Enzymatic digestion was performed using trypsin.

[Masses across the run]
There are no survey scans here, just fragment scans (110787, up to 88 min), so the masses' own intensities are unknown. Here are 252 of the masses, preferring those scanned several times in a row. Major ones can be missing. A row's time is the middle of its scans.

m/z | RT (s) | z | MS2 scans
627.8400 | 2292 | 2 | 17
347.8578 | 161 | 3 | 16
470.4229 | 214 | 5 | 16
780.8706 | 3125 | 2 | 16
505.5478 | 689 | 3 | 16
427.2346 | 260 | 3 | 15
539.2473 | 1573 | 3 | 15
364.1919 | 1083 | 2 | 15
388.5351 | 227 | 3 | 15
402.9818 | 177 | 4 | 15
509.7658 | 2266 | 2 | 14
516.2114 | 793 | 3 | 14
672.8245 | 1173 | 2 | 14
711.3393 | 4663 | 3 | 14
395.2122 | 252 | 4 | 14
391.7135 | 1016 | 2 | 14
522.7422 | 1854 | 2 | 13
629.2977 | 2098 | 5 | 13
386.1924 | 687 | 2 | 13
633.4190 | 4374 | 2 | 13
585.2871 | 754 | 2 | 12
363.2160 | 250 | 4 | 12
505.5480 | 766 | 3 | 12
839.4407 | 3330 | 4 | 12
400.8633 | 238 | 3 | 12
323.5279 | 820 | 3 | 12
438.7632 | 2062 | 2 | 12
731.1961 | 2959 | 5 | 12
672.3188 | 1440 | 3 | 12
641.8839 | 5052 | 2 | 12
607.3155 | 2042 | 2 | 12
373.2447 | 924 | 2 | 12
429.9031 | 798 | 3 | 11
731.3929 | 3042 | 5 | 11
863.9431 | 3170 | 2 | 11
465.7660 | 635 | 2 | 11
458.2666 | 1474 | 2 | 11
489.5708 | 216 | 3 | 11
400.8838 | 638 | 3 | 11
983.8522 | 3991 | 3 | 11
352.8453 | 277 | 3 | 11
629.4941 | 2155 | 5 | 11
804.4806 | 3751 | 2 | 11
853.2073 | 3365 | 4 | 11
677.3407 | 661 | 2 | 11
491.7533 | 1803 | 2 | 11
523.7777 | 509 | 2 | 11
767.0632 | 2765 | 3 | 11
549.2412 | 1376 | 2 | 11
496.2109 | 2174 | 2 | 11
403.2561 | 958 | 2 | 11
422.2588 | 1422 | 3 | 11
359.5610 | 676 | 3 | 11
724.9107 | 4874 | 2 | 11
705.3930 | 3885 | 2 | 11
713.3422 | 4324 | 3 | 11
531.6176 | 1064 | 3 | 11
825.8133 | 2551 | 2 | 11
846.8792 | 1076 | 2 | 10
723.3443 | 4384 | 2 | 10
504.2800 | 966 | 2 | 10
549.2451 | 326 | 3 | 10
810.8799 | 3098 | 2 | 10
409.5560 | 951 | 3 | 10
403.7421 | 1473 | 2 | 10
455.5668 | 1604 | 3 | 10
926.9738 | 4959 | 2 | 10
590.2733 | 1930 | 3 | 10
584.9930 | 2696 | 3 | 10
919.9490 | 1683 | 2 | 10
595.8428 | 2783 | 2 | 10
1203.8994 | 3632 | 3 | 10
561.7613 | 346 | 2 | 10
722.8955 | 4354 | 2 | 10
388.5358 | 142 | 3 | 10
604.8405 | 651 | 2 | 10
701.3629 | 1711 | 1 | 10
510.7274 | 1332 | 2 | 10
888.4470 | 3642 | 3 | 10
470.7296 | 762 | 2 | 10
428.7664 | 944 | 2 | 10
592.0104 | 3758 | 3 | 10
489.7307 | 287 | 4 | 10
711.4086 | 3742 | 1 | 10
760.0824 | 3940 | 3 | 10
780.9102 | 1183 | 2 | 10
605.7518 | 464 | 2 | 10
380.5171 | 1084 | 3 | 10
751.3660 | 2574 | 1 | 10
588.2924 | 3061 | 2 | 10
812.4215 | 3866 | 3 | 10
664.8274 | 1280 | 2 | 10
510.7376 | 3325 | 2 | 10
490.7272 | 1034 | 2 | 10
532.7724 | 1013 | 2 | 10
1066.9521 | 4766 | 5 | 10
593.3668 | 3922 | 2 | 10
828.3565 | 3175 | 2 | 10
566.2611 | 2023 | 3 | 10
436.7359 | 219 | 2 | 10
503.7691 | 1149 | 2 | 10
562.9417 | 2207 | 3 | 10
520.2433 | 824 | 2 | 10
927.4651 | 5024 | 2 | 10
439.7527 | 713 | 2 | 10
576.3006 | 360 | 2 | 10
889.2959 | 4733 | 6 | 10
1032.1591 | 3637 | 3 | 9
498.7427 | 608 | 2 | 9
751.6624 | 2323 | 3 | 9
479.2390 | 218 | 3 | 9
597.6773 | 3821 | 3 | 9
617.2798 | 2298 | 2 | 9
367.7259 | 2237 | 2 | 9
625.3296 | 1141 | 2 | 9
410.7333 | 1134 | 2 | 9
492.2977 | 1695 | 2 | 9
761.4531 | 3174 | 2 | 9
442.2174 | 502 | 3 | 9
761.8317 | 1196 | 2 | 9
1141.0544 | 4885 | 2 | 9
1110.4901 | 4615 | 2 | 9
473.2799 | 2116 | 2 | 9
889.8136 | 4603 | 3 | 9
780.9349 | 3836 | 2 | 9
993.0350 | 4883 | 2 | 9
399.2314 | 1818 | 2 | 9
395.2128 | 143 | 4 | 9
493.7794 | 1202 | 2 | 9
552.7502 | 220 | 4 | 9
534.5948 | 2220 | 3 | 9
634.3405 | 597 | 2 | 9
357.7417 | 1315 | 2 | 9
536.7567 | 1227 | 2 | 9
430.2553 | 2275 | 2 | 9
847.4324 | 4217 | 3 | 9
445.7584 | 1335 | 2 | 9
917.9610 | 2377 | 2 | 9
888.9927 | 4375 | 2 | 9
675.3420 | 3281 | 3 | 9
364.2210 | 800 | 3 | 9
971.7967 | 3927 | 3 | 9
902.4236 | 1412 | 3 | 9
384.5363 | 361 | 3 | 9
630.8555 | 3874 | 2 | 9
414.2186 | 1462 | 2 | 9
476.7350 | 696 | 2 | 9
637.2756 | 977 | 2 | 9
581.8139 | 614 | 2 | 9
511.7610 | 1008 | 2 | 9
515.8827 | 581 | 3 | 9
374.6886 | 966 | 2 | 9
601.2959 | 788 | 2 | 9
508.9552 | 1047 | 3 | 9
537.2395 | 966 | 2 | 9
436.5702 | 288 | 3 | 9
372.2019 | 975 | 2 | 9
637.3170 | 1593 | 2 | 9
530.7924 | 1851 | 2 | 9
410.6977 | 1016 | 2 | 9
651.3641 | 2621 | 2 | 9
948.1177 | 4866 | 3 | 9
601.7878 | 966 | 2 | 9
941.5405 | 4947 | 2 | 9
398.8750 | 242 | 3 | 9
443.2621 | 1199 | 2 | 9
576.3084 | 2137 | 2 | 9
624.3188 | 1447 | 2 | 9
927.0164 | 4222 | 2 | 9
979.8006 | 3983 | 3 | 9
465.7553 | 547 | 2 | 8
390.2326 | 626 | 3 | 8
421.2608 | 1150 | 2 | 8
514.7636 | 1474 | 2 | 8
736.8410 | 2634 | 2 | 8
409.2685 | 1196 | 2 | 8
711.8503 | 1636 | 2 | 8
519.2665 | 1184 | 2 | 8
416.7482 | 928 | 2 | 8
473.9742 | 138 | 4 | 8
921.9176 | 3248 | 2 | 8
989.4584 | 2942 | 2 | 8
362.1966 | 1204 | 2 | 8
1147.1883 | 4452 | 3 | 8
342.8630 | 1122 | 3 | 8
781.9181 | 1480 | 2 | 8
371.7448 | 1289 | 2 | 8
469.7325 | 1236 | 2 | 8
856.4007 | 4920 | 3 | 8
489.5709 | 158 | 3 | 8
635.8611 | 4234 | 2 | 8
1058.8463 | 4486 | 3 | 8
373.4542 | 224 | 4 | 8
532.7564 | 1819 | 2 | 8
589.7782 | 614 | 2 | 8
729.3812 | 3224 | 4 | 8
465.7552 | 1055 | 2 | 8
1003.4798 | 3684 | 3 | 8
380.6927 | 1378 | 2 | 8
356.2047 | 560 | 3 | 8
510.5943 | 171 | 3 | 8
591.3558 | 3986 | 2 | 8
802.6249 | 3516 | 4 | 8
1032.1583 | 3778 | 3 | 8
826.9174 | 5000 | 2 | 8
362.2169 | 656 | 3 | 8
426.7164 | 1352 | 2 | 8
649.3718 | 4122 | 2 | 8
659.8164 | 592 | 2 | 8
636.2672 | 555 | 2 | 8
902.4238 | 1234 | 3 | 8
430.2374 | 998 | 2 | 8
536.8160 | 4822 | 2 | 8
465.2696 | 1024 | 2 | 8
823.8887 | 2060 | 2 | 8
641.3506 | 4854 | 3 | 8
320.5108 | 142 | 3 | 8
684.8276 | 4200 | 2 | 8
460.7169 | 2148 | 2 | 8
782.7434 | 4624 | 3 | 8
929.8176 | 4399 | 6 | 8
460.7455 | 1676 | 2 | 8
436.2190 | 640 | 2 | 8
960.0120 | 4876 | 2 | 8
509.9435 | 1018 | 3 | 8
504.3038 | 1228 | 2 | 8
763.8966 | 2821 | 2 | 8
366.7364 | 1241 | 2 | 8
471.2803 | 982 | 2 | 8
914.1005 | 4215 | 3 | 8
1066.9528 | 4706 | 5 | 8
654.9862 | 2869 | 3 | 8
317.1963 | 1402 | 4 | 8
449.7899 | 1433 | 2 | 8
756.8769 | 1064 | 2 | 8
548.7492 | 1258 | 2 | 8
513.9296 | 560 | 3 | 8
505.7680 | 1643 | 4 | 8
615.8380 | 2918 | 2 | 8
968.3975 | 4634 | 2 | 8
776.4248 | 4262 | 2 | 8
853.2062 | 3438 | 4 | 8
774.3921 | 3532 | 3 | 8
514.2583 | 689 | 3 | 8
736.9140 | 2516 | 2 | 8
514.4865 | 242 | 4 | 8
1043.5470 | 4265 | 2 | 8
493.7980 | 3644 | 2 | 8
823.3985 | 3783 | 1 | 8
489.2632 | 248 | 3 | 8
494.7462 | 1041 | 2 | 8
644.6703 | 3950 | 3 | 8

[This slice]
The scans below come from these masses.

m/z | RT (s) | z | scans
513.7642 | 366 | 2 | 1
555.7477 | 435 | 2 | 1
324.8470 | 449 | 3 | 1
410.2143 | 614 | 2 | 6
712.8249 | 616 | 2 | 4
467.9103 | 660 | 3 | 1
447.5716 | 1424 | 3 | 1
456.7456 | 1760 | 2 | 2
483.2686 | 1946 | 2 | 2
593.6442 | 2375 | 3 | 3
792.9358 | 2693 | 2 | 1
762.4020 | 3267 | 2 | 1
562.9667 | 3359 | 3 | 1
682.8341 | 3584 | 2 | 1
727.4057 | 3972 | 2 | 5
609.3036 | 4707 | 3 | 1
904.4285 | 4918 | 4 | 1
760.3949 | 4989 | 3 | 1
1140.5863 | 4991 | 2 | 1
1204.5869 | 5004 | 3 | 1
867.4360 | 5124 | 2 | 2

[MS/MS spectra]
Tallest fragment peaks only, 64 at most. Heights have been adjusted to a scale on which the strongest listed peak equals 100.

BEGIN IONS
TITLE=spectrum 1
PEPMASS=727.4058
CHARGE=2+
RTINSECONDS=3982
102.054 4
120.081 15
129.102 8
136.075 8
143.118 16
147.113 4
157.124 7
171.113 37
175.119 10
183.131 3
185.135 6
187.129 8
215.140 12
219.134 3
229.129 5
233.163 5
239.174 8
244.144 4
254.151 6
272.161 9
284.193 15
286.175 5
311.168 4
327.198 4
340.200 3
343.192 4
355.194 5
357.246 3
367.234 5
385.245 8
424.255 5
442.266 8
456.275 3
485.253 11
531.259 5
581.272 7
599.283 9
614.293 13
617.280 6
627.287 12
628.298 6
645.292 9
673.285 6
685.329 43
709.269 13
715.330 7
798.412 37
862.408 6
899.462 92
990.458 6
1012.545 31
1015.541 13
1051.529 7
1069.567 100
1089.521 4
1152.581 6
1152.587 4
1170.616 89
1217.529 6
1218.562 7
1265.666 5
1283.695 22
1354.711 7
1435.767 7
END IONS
Labelled peaks:
y1	175.12
y3	485.25
y4	614.29
y5	685.33
y6	798.41
y7	899.46
y8	1012.55
y9	1069.57
y10	1170.62
y11	1283.70
b2	171.11
b3	284.19
b4	385.25
b5	442.27
b4-H2O	367.23
b5-H2O	424.26
a2	143.12
int. LT	215.14
int. LTG-H2O	254.15
int. LTG	272.16
int. ALT	286.18
E immonium	102.05
F immonium	120.08
Y immonium	136.08
Potential peptides:
  VALTGLTIAEYFR | 99%

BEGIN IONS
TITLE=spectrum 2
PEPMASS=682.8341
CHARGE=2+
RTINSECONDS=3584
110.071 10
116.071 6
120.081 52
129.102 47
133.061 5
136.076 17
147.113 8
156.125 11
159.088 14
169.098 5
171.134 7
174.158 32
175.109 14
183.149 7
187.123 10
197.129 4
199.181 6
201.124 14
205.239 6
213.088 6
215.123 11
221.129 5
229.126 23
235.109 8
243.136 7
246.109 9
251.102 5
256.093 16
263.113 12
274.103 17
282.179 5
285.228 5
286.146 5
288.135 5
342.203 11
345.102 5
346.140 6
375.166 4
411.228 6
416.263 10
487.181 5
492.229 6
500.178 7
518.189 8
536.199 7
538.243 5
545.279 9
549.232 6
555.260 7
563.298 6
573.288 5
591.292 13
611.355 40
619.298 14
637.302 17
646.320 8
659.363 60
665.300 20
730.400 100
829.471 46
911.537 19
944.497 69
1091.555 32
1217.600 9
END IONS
Labelled peaks:
y3	416.26
y5	659.36
y6	730.40
y7	829.47
y8	944.50
y9	1091.56
b3	274.10
b5	536.20
b3-H2O	256.09
b5-H2O	518.19
a3	246.11
F immonium	120.08
Potential peptides:
  DGTFDVAGWLQR | 99%

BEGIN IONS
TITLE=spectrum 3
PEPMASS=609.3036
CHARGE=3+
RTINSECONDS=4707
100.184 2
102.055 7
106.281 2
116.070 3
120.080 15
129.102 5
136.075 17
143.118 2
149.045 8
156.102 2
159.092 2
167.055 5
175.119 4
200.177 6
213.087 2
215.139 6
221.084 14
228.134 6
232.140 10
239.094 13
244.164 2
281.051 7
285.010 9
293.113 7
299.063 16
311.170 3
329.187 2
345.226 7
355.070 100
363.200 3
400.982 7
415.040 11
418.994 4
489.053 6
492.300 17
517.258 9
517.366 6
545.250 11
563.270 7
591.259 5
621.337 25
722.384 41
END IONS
Labelled peaks:
y1	175.12
y2	232.14
y3	345.23
y4	492.30
y5	621.34
y5++	311.17
y6	722.38
b3	228.13
E immonium	102.06
F immonium	120.08
Y immonium	136.08
Potential peptides:
  GGLYEIEDNLTEFLGR | 90%

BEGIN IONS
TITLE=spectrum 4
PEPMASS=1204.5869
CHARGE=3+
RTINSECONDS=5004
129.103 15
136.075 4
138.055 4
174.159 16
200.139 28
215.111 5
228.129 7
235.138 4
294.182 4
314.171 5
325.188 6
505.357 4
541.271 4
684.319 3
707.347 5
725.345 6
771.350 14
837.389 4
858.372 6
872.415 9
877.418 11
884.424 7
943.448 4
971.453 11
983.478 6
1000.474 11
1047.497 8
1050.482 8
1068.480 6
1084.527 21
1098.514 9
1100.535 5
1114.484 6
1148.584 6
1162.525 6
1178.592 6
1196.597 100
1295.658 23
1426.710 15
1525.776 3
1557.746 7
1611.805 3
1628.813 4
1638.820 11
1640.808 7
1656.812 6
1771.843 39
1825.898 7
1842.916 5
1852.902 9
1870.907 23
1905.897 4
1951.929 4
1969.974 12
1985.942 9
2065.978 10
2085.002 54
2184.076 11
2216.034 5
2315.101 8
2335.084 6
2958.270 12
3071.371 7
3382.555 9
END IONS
Labelled peaks:
y6	725.35
y7	872.42
y8	1000.47
y10	1196.60
y11	1295.66
y12	1426.71
y13	1525.78
y14	1640.81
b7	858.37
b8	971.45
b9	1084.53
b13	1557.75
b14	1656.81
b15	1771.84
b16	1870.91
b17	1969.97
b18	2085.00
b19	2184.08
b20	2315.10
y1-H2O	129.10
y2-H2O	200.14
y9-H2O++	541.27
y10-H2O	1178.59
b15-H2O++	877.42
b16-H2O	1852.90
a8	943.45
a14	1628.81
a16	1842.92
int. VDV	314.17
int. PVQ	325.19
Y immonium	136.08
Potential peptides:
  VYDDLDHLLKDETVDVVDVMVPVQFNYETAK selected as M+2 | 90%

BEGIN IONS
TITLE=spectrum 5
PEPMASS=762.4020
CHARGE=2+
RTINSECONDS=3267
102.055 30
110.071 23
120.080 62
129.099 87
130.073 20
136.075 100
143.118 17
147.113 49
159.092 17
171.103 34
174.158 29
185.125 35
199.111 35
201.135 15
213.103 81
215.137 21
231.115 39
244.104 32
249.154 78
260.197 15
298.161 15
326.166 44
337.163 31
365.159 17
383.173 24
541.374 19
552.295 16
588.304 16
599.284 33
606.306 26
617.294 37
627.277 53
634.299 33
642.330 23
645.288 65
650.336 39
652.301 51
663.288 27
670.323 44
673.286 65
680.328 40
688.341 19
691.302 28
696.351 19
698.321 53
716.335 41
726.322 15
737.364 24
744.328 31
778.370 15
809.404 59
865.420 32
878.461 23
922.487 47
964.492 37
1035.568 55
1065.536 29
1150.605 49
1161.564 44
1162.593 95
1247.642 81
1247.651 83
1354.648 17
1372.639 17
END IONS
Labelled peaks:
y1	147.11
y2	260.20
y6	809.40
y7	922.49
y8	1035.57
y9	1150.61
y10	1247.65
E immonium	102.06
Y immonium	136.08
Potential peptides:
  LYPDLLEQYEIK | 99%

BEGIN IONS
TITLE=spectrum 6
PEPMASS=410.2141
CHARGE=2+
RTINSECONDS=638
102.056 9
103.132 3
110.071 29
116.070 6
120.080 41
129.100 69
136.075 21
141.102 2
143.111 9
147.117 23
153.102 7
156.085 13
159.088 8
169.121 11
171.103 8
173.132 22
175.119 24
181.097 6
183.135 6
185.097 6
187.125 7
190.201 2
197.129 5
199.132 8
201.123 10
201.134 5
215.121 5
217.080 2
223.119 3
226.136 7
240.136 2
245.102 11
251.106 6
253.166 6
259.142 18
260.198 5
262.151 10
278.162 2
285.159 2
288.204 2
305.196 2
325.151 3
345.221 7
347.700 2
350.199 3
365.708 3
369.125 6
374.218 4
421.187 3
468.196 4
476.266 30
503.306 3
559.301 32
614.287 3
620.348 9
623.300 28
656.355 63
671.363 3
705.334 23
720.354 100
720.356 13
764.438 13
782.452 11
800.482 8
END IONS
Labelled peaks:
y1	175.12
y2	288.20
y3	345.22
y4	476.27
y5	623.30
y6	720.35
b2	197.13
y5-CH4SO	559.30
y6-CH4SO	656.36
Potential peptides:
  VPM(+15.99)MGIR | 95%

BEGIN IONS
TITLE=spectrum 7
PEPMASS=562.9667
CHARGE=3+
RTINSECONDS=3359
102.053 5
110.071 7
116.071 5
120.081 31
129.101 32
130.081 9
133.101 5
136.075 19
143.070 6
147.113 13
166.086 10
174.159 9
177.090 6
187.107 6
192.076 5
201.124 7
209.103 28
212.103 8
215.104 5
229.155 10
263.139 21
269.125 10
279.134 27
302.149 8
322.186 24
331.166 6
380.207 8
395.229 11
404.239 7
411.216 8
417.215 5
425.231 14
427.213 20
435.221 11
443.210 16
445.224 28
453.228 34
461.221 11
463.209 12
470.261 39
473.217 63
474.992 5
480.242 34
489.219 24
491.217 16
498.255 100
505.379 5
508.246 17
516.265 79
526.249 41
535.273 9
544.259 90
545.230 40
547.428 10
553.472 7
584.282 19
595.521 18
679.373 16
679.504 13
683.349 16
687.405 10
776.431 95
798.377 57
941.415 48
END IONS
Labelled peaks:
y1	147.11
y3	395.23
y6	679.37
y7	776.43
b2	209.10
b3	322.19
b5	584.28
b6	683.35
b7	798.38
y1-H2O	129.10
y7-NH3++	380.21
int. PNG	269.13
int. DVDI	443.21
H immonium	110.07
F immonium	120.08
Potential peptides:
  AHLFDVDIPNGITFK | 99%

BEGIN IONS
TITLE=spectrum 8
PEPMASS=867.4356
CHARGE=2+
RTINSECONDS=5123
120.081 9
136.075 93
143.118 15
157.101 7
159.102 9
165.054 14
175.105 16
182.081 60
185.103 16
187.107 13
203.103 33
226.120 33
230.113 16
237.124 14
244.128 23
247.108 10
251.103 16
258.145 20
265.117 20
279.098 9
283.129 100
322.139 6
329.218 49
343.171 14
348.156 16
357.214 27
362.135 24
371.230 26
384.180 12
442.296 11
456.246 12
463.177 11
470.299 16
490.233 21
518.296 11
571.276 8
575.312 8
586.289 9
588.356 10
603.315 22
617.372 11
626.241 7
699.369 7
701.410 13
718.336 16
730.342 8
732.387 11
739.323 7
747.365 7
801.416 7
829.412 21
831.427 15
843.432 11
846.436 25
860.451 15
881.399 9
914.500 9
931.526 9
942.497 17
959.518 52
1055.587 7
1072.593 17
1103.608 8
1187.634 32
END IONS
Labelled peaks:
y1	182.08
y2	283.13
y3	384.18
b2	187.11
b3	244.13
b4	357.21
b5	470.30
b6	617.37
b7	732.39
b8	846.44
b9	959.52
b10	1072.59
b11	1187.63
y2-H2O	265.12
b3-H2O	226.12
b8-NH3	829.41
b9-NH3	942.50
b10-NH3	1055.59
a4	329.22
a9	931.53
int. TT	203.10
int. DY-CO	251.10
int. SGI	258.15
int. DY	279.10
int. SGIL	371.23
int. DNII	456.25
int. LFDN	490.23
F immonium	120.08
Y immonium	136.08
Potential peptides:
  VSGILFDNIIDYTTY | 99%

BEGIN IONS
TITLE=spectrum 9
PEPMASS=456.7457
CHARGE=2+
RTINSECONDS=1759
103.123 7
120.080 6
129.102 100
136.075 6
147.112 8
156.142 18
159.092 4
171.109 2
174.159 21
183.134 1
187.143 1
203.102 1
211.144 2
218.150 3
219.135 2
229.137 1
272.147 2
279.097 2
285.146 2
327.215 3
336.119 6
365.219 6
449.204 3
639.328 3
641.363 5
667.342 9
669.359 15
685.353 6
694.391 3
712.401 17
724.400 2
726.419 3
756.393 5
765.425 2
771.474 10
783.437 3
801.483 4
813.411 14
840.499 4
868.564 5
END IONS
Labelled peaks:
y1	147.11
y2	218.15
y3	365.22
y5	641.36
y6	756.39
y7	813.41
a2	129.10
int. DY	279.10
int. GDY	336.12
int. GDYL	449.20
F immonium	120.08
Y immonium	136.08
Potential peptides:
  VGDYLFAK | 99%

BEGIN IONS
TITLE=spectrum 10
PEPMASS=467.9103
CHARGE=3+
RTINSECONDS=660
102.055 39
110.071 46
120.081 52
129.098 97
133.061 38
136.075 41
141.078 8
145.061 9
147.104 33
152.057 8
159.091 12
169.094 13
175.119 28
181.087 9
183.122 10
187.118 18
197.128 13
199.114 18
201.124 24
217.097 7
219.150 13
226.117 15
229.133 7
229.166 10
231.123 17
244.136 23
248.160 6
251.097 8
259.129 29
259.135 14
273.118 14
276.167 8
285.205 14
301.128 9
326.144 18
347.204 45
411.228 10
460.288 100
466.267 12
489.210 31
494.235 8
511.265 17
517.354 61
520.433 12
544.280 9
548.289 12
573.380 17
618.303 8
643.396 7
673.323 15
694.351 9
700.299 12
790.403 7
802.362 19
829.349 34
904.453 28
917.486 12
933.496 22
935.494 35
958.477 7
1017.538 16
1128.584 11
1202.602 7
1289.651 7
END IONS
Labelled peaks:
y1	175.12
y2	276.17
y3	347.20
y4	460.29
b3	326.14
b4	489.21
b6	700.30
b7	829.35
E immonium	102.06
H immonium	110.07
Y immonium	136.08
Potential peptides:
  STHYPNEIIATR | 99%

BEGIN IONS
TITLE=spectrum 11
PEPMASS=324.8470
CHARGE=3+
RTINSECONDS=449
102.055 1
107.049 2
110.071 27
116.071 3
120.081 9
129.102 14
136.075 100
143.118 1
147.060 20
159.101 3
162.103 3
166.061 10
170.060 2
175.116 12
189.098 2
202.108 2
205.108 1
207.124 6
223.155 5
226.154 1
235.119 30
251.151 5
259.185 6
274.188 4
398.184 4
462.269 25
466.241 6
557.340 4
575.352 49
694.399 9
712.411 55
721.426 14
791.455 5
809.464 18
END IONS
Labelled peaks:
y1	175.12
y2	274.19
y4	462.27
y5	575.35
y6	712.41
y7	809.46
b3	398.18
y5-H2O	557.34
y6-H2O	694.40
y7-H2O	791.46
int. PH-CO	207.12
int. HL-CO	223.16
int. PH	235.12
int. HL	251.15
H immonium	110.07
Y immonium	136.08
Potential peptides:
  YPHLTSVR | 99%

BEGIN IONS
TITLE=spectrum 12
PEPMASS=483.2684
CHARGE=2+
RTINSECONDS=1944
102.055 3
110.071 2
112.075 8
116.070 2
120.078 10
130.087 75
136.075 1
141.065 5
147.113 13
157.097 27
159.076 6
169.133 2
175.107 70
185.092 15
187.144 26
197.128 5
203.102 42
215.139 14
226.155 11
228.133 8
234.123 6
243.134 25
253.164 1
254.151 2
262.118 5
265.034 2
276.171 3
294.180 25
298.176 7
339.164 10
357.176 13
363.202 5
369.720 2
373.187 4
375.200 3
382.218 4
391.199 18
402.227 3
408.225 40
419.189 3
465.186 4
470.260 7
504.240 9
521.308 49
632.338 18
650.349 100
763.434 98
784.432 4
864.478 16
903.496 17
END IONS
Labelled peaks:
y1	147.11
y2	294.18
y3	408.23
y4	521.31
y5	650.35
y6	763.43
y6++	382.22
y7	864.48
b2	203.10
y1-NH3	130.09
y2-H2O	276.17
y3-NH3	391.20
y5-H2O	632.34
b2-H2O	185.09
b3-H2O	298.18
a2	175.11
int. TI-CO	187.14
int. TI-H2O	197.13
int. TI	215.14
int. IN	228.13
int. NF-CO	234.12
int. IE	243.13
int. NF	262.12
int. EIN-H2O	339.16
int. EIN	357.18
int. INF	375.20
int. IEIN	470.26
E immonium	102.06
Potential peptides:
  TTIEINFK | 99%

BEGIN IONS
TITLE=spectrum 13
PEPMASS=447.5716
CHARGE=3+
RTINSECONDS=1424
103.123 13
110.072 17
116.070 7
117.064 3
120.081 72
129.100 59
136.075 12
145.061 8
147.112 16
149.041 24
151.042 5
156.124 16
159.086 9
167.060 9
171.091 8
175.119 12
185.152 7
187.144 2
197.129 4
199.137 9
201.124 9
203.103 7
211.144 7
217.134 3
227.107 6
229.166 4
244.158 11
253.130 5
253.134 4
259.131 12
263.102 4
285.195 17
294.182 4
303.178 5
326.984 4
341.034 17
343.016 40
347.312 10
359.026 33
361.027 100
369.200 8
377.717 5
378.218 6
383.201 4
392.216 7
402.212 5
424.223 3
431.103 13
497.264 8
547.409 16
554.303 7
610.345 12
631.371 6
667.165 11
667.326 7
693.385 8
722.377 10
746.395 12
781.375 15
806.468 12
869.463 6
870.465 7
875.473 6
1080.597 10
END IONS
Labelled peaks:
y1	175.12
y3	369.20
y4	497.26
y5	610.35
y7	870.47
y9	1080.60
b2	145.06
y6-CH4SO	693.39
y7-CH4SO	806.47
a2	117.06
H immonium	110.07
Potential peptides:
  SGNPLLM(+15.99)LQGHR selected as M+2 | 80%
  anything else | 20%

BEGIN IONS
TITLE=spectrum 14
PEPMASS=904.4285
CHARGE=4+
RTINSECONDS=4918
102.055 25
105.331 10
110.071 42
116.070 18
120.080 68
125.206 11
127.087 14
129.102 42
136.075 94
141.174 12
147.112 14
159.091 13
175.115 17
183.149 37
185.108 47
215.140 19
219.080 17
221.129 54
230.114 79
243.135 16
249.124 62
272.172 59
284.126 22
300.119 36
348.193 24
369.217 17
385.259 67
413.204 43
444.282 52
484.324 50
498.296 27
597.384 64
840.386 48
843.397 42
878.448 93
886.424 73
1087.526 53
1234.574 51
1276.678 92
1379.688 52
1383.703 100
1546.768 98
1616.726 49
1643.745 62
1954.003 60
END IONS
Labelled peaks: no assignments
Potential peptides: unidentified

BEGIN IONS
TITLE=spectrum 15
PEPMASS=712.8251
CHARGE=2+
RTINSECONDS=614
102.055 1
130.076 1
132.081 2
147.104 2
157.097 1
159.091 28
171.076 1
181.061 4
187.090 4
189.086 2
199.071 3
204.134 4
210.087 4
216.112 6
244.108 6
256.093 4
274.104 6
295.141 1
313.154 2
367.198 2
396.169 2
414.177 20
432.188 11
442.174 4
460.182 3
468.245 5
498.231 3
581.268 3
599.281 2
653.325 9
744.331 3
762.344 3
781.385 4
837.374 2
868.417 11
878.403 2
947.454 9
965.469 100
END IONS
Labelled peaks:
y2	204.13
y3	367.20
y4	468.25
y6	653.33
y7	781.39
y8	868.42
y9	965.47
b3	274.10
b4	460.18
y9-H2O	947.45
b2-H2O	199.07
b3-H2O	256.09
b4-H2O	442.17
a1	102.06
a2	189.09
a4	432.19
int. GW-CO	216.11
int. GW	244.11
int. PSQGQ	498.23
int. PSQGQT	599.28
W immonium	159.09
Potential peptides:
  ESGWPSQGQTYGK | 99%

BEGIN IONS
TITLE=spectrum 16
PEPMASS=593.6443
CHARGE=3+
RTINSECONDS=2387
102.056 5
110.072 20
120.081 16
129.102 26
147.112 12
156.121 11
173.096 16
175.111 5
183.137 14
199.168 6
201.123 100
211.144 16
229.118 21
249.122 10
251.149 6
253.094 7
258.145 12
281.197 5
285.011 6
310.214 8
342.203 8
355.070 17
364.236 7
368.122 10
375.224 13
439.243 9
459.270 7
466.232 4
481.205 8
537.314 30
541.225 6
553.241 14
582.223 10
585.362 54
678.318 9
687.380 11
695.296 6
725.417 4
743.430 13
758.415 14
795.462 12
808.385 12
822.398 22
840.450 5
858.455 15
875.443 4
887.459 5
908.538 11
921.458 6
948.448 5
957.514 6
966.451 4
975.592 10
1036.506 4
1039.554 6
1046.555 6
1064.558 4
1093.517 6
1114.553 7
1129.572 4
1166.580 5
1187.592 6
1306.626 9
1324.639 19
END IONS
Labelled peaks:
y1	147.11
y3	375.22
y5	585.36
y7	743.43
y8	858.46
y11	1187.59
y12	1324.64
b2	229.12
b3	342.20
b7	822.40
b8	921.46
b9	1036.51
b10	1093.52
y1-H2O	129.10
y2-H2O	258.15
y7-H2O	725.42
y8-H2O	840.45
y12-H2O	1306.63
a2	201.12
int. PL	211.14
int. LH	251.15
int. HD	253.09
int. PLV	310.21
int. LLH	364.24
int. HDD	368.12
int. LHDD	481.21
E immonium	102.06
H immonium	110.07
Potential peptides:
  DILLHDDVDGTPLVEK | 99%

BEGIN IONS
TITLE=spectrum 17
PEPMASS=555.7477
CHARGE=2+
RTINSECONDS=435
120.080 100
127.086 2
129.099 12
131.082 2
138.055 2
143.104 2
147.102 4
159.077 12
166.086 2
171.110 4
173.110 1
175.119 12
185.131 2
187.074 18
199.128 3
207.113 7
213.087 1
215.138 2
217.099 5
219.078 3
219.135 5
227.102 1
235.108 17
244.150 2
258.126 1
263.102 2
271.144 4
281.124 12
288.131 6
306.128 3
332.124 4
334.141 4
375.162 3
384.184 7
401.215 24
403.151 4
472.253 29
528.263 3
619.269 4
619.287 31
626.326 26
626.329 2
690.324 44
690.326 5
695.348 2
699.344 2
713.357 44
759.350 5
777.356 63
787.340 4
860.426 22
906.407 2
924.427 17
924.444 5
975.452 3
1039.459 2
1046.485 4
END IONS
Labelled peaks:
y1	175.12
y3	401.22
y4	472.25
y5	619.29
y6	690.32
y7	777.36
y8	924.43
y9	1039.46
b2	187.07
b3	334.14
y3-NH3	384.18
y6-CH4SO	626.33
y7-CH4SO	713.36
y7-H2O	759.35
y8-CH4SO	860.43
y8-H2O	906.41
y9-CH4SO	975.45
a2	159.08
int. FS-CO	207.11
int. FS-H2O	217.10
int. AM(+15.99)	219.08
int. PE	227.10
int. FS	235.11
int. DF	263.10
F immonium	120.08
Potential peptides:
  ADFSAM(+15.99)APER | 99%

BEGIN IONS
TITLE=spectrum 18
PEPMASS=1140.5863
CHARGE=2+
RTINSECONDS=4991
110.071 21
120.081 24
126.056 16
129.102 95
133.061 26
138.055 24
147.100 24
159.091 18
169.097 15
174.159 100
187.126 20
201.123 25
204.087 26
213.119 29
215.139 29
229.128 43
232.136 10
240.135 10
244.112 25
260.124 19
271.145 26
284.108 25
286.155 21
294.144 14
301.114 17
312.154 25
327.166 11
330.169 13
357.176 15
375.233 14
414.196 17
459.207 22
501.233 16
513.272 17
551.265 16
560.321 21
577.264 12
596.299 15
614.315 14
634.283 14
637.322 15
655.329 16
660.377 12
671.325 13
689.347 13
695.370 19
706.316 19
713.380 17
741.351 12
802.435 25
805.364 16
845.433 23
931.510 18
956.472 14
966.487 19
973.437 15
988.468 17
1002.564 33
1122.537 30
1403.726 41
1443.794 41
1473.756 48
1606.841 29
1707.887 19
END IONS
Labelled peaks:
y4	560.32
y6	802.44
y12	1443.79
y13	1606.84
y14	1707.89
b3	330.17
b4	459.21
y1-H2O	129.10
y12-H2O++	713.38
y14-H2O++	845.43
b3-H2O	312.15
b6-H2O	655.33
H immonium	110.07
Potential peptides:
  ETVELTYTNIEAILEHIYK selected as M+1 | 85%
  anything else | 15%

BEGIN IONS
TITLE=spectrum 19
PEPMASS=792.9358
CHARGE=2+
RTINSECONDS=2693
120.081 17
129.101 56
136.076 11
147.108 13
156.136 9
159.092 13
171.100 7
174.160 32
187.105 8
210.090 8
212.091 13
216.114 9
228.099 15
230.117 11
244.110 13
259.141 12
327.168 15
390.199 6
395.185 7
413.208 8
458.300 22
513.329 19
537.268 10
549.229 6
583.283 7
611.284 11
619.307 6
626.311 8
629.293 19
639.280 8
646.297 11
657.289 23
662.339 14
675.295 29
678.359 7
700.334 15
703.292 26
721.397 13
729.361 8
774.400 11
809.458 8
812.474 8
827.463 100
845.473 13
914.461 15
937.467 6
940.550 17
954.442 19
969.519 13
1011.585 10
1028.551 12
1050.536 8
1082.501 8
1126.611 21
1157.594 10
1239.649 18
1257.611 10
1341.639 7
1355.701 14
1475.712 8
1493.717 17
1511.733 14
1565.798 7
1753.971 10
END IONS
Labelled peaks:
y4	458.30
y8	827.46
y9	940.55
y10	1011.59
y11	1126.61
y1-H2O	129.10
y8-H2O	809.46
b3-H2O	228.10
b4-H2O	327.17
b7-H2O	626.31
Potential peptides:
  ASSVLDALPGNTPLTK selected as M+1 | 90%

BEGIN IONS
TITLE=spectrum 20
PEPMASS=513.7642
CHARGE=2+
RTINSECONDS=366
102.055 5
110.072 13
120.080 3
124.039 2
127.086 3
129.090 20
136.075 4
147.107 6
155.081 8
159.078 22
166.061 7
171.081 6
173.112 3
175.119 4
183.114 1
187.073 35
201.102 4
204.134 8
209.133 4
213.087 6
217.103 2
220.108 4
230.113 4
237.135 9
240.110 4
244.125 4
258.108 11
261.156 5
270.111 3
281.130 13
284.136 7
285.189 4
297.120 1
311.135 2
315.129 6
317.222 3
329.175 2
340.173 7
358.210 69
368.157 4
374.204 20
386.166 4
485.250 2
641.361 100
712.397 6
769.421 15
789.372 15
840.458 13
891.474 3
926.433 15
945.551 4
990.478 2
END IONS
Labelled peaks:
y2	204.13
y3	261.16
y4	358.21
y7	641.36
y8	712.40
y9	769.42
y10	840.46
y11++	485.25
b2	187.07
b3	258.11
b4	315.13
b5	386.17
y3-NH3	244.13
b4-H2O	297.12
b5-H2O	368.16
a2	159.08
a3	230.11
int. PG-CO	127.09
int. PG	155.08
E immonium	102.06
Potential peptides:
  GEAGAP(+15.99)GIPGGK | 55%
  GEAGAPGIP(+15.99)GGK | 20%
  anything else | 25%
The fragments leave the site open.

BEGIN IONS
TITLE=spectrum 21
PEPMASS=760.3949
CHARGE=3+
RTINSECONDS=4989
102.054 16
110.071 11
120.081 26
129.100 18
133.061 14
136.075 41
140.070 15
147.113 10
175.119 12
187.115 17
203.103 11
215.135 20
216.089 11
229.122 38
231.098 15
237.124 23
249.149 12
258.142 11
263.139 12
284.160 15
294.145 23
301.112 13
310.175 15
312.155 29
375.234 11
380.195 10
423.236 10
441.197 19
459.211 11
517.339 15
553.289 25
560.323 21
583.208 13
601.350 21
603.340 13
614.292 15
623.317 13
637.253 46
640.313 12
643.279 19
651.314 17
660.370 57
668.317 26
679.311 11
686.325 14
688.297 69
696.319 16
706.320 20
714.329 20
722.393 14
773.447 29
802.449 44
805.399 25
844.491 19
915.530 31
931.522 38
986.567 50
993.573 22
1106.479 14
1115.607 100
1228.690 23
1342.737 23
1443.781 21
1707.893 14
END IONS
Labelled peaks:
y1	147.11
y2	310.18
y4	560.32
y6	802.45
y7	915.53
y8	986.57
y9	1115.61
y10	1228.69
y11	1342.74
y12	1443.78
y12++	722.39
y14	1707.89
b2	231.10
b4	459.21
b3-H2O	312.16
b4-H2O	441.20
a1	102.05
a2	203.10
int. LEH	380.20
H immonium	110.07
Y immonium	136.08
Potential peptides:
  ETVELTYTNIEAILEHIYK | 99%
Probable co-eluting peptide: VWEQYVADDLQSALGLDSLR (3+, m/z 760.05): y1 175.12, y3 375.23, y6 660.37, b5 706.32, y7 773.45, y8 844.49, y9 931.52, b9 1106.48

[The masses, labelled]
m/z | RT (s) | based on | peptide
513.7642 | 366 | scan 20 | GEAGAP(+15.99)GIPGGK (uncertain)
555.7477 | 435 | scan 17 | ADFSAM(+15.99)APER
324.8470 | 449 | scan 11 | YPHLTSVR
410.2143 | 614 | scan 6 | VPM(+15.99)MGIR
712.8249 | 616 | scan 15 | ESGWPSQGQTYGK
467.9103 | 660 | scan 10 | STHYPNEIIATR
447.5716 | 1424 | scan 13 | SGNPLLM(+15.99)LQGHR selected as M+2 (uncertain)
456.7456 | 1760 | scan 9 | VGDYLFAK
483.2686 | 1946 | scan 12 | TTIEINFK
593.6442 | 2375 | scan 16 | DILLHDDVDGTPLVEK
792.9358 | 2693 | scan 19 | ASSVLDALPGNTPLTK selected as M+1
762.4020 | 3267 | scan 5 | LYPDLLEQYEIK
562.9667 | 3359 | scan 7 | AHLFDVDIPNGITFK
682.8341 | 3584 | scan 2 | DGTFDVAGWLQR
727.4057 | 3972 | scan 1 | VALTGLTIAEYFR
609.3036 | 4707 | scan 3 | GGLYEIEDNLTEFLGR
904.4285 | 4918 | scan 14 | unknown
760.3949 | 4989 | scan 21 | ETVELTYTNIEAILEHIYK
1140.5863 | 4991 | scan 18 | ETVELTYTNIEAILEHIYK selected as M+1
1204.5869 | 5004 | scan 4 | VYDDLDHLLKDETVDVVDVMVPVQFNYETAK selected as M+2
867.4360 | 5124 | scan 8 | VSGILFDNIIDYTTY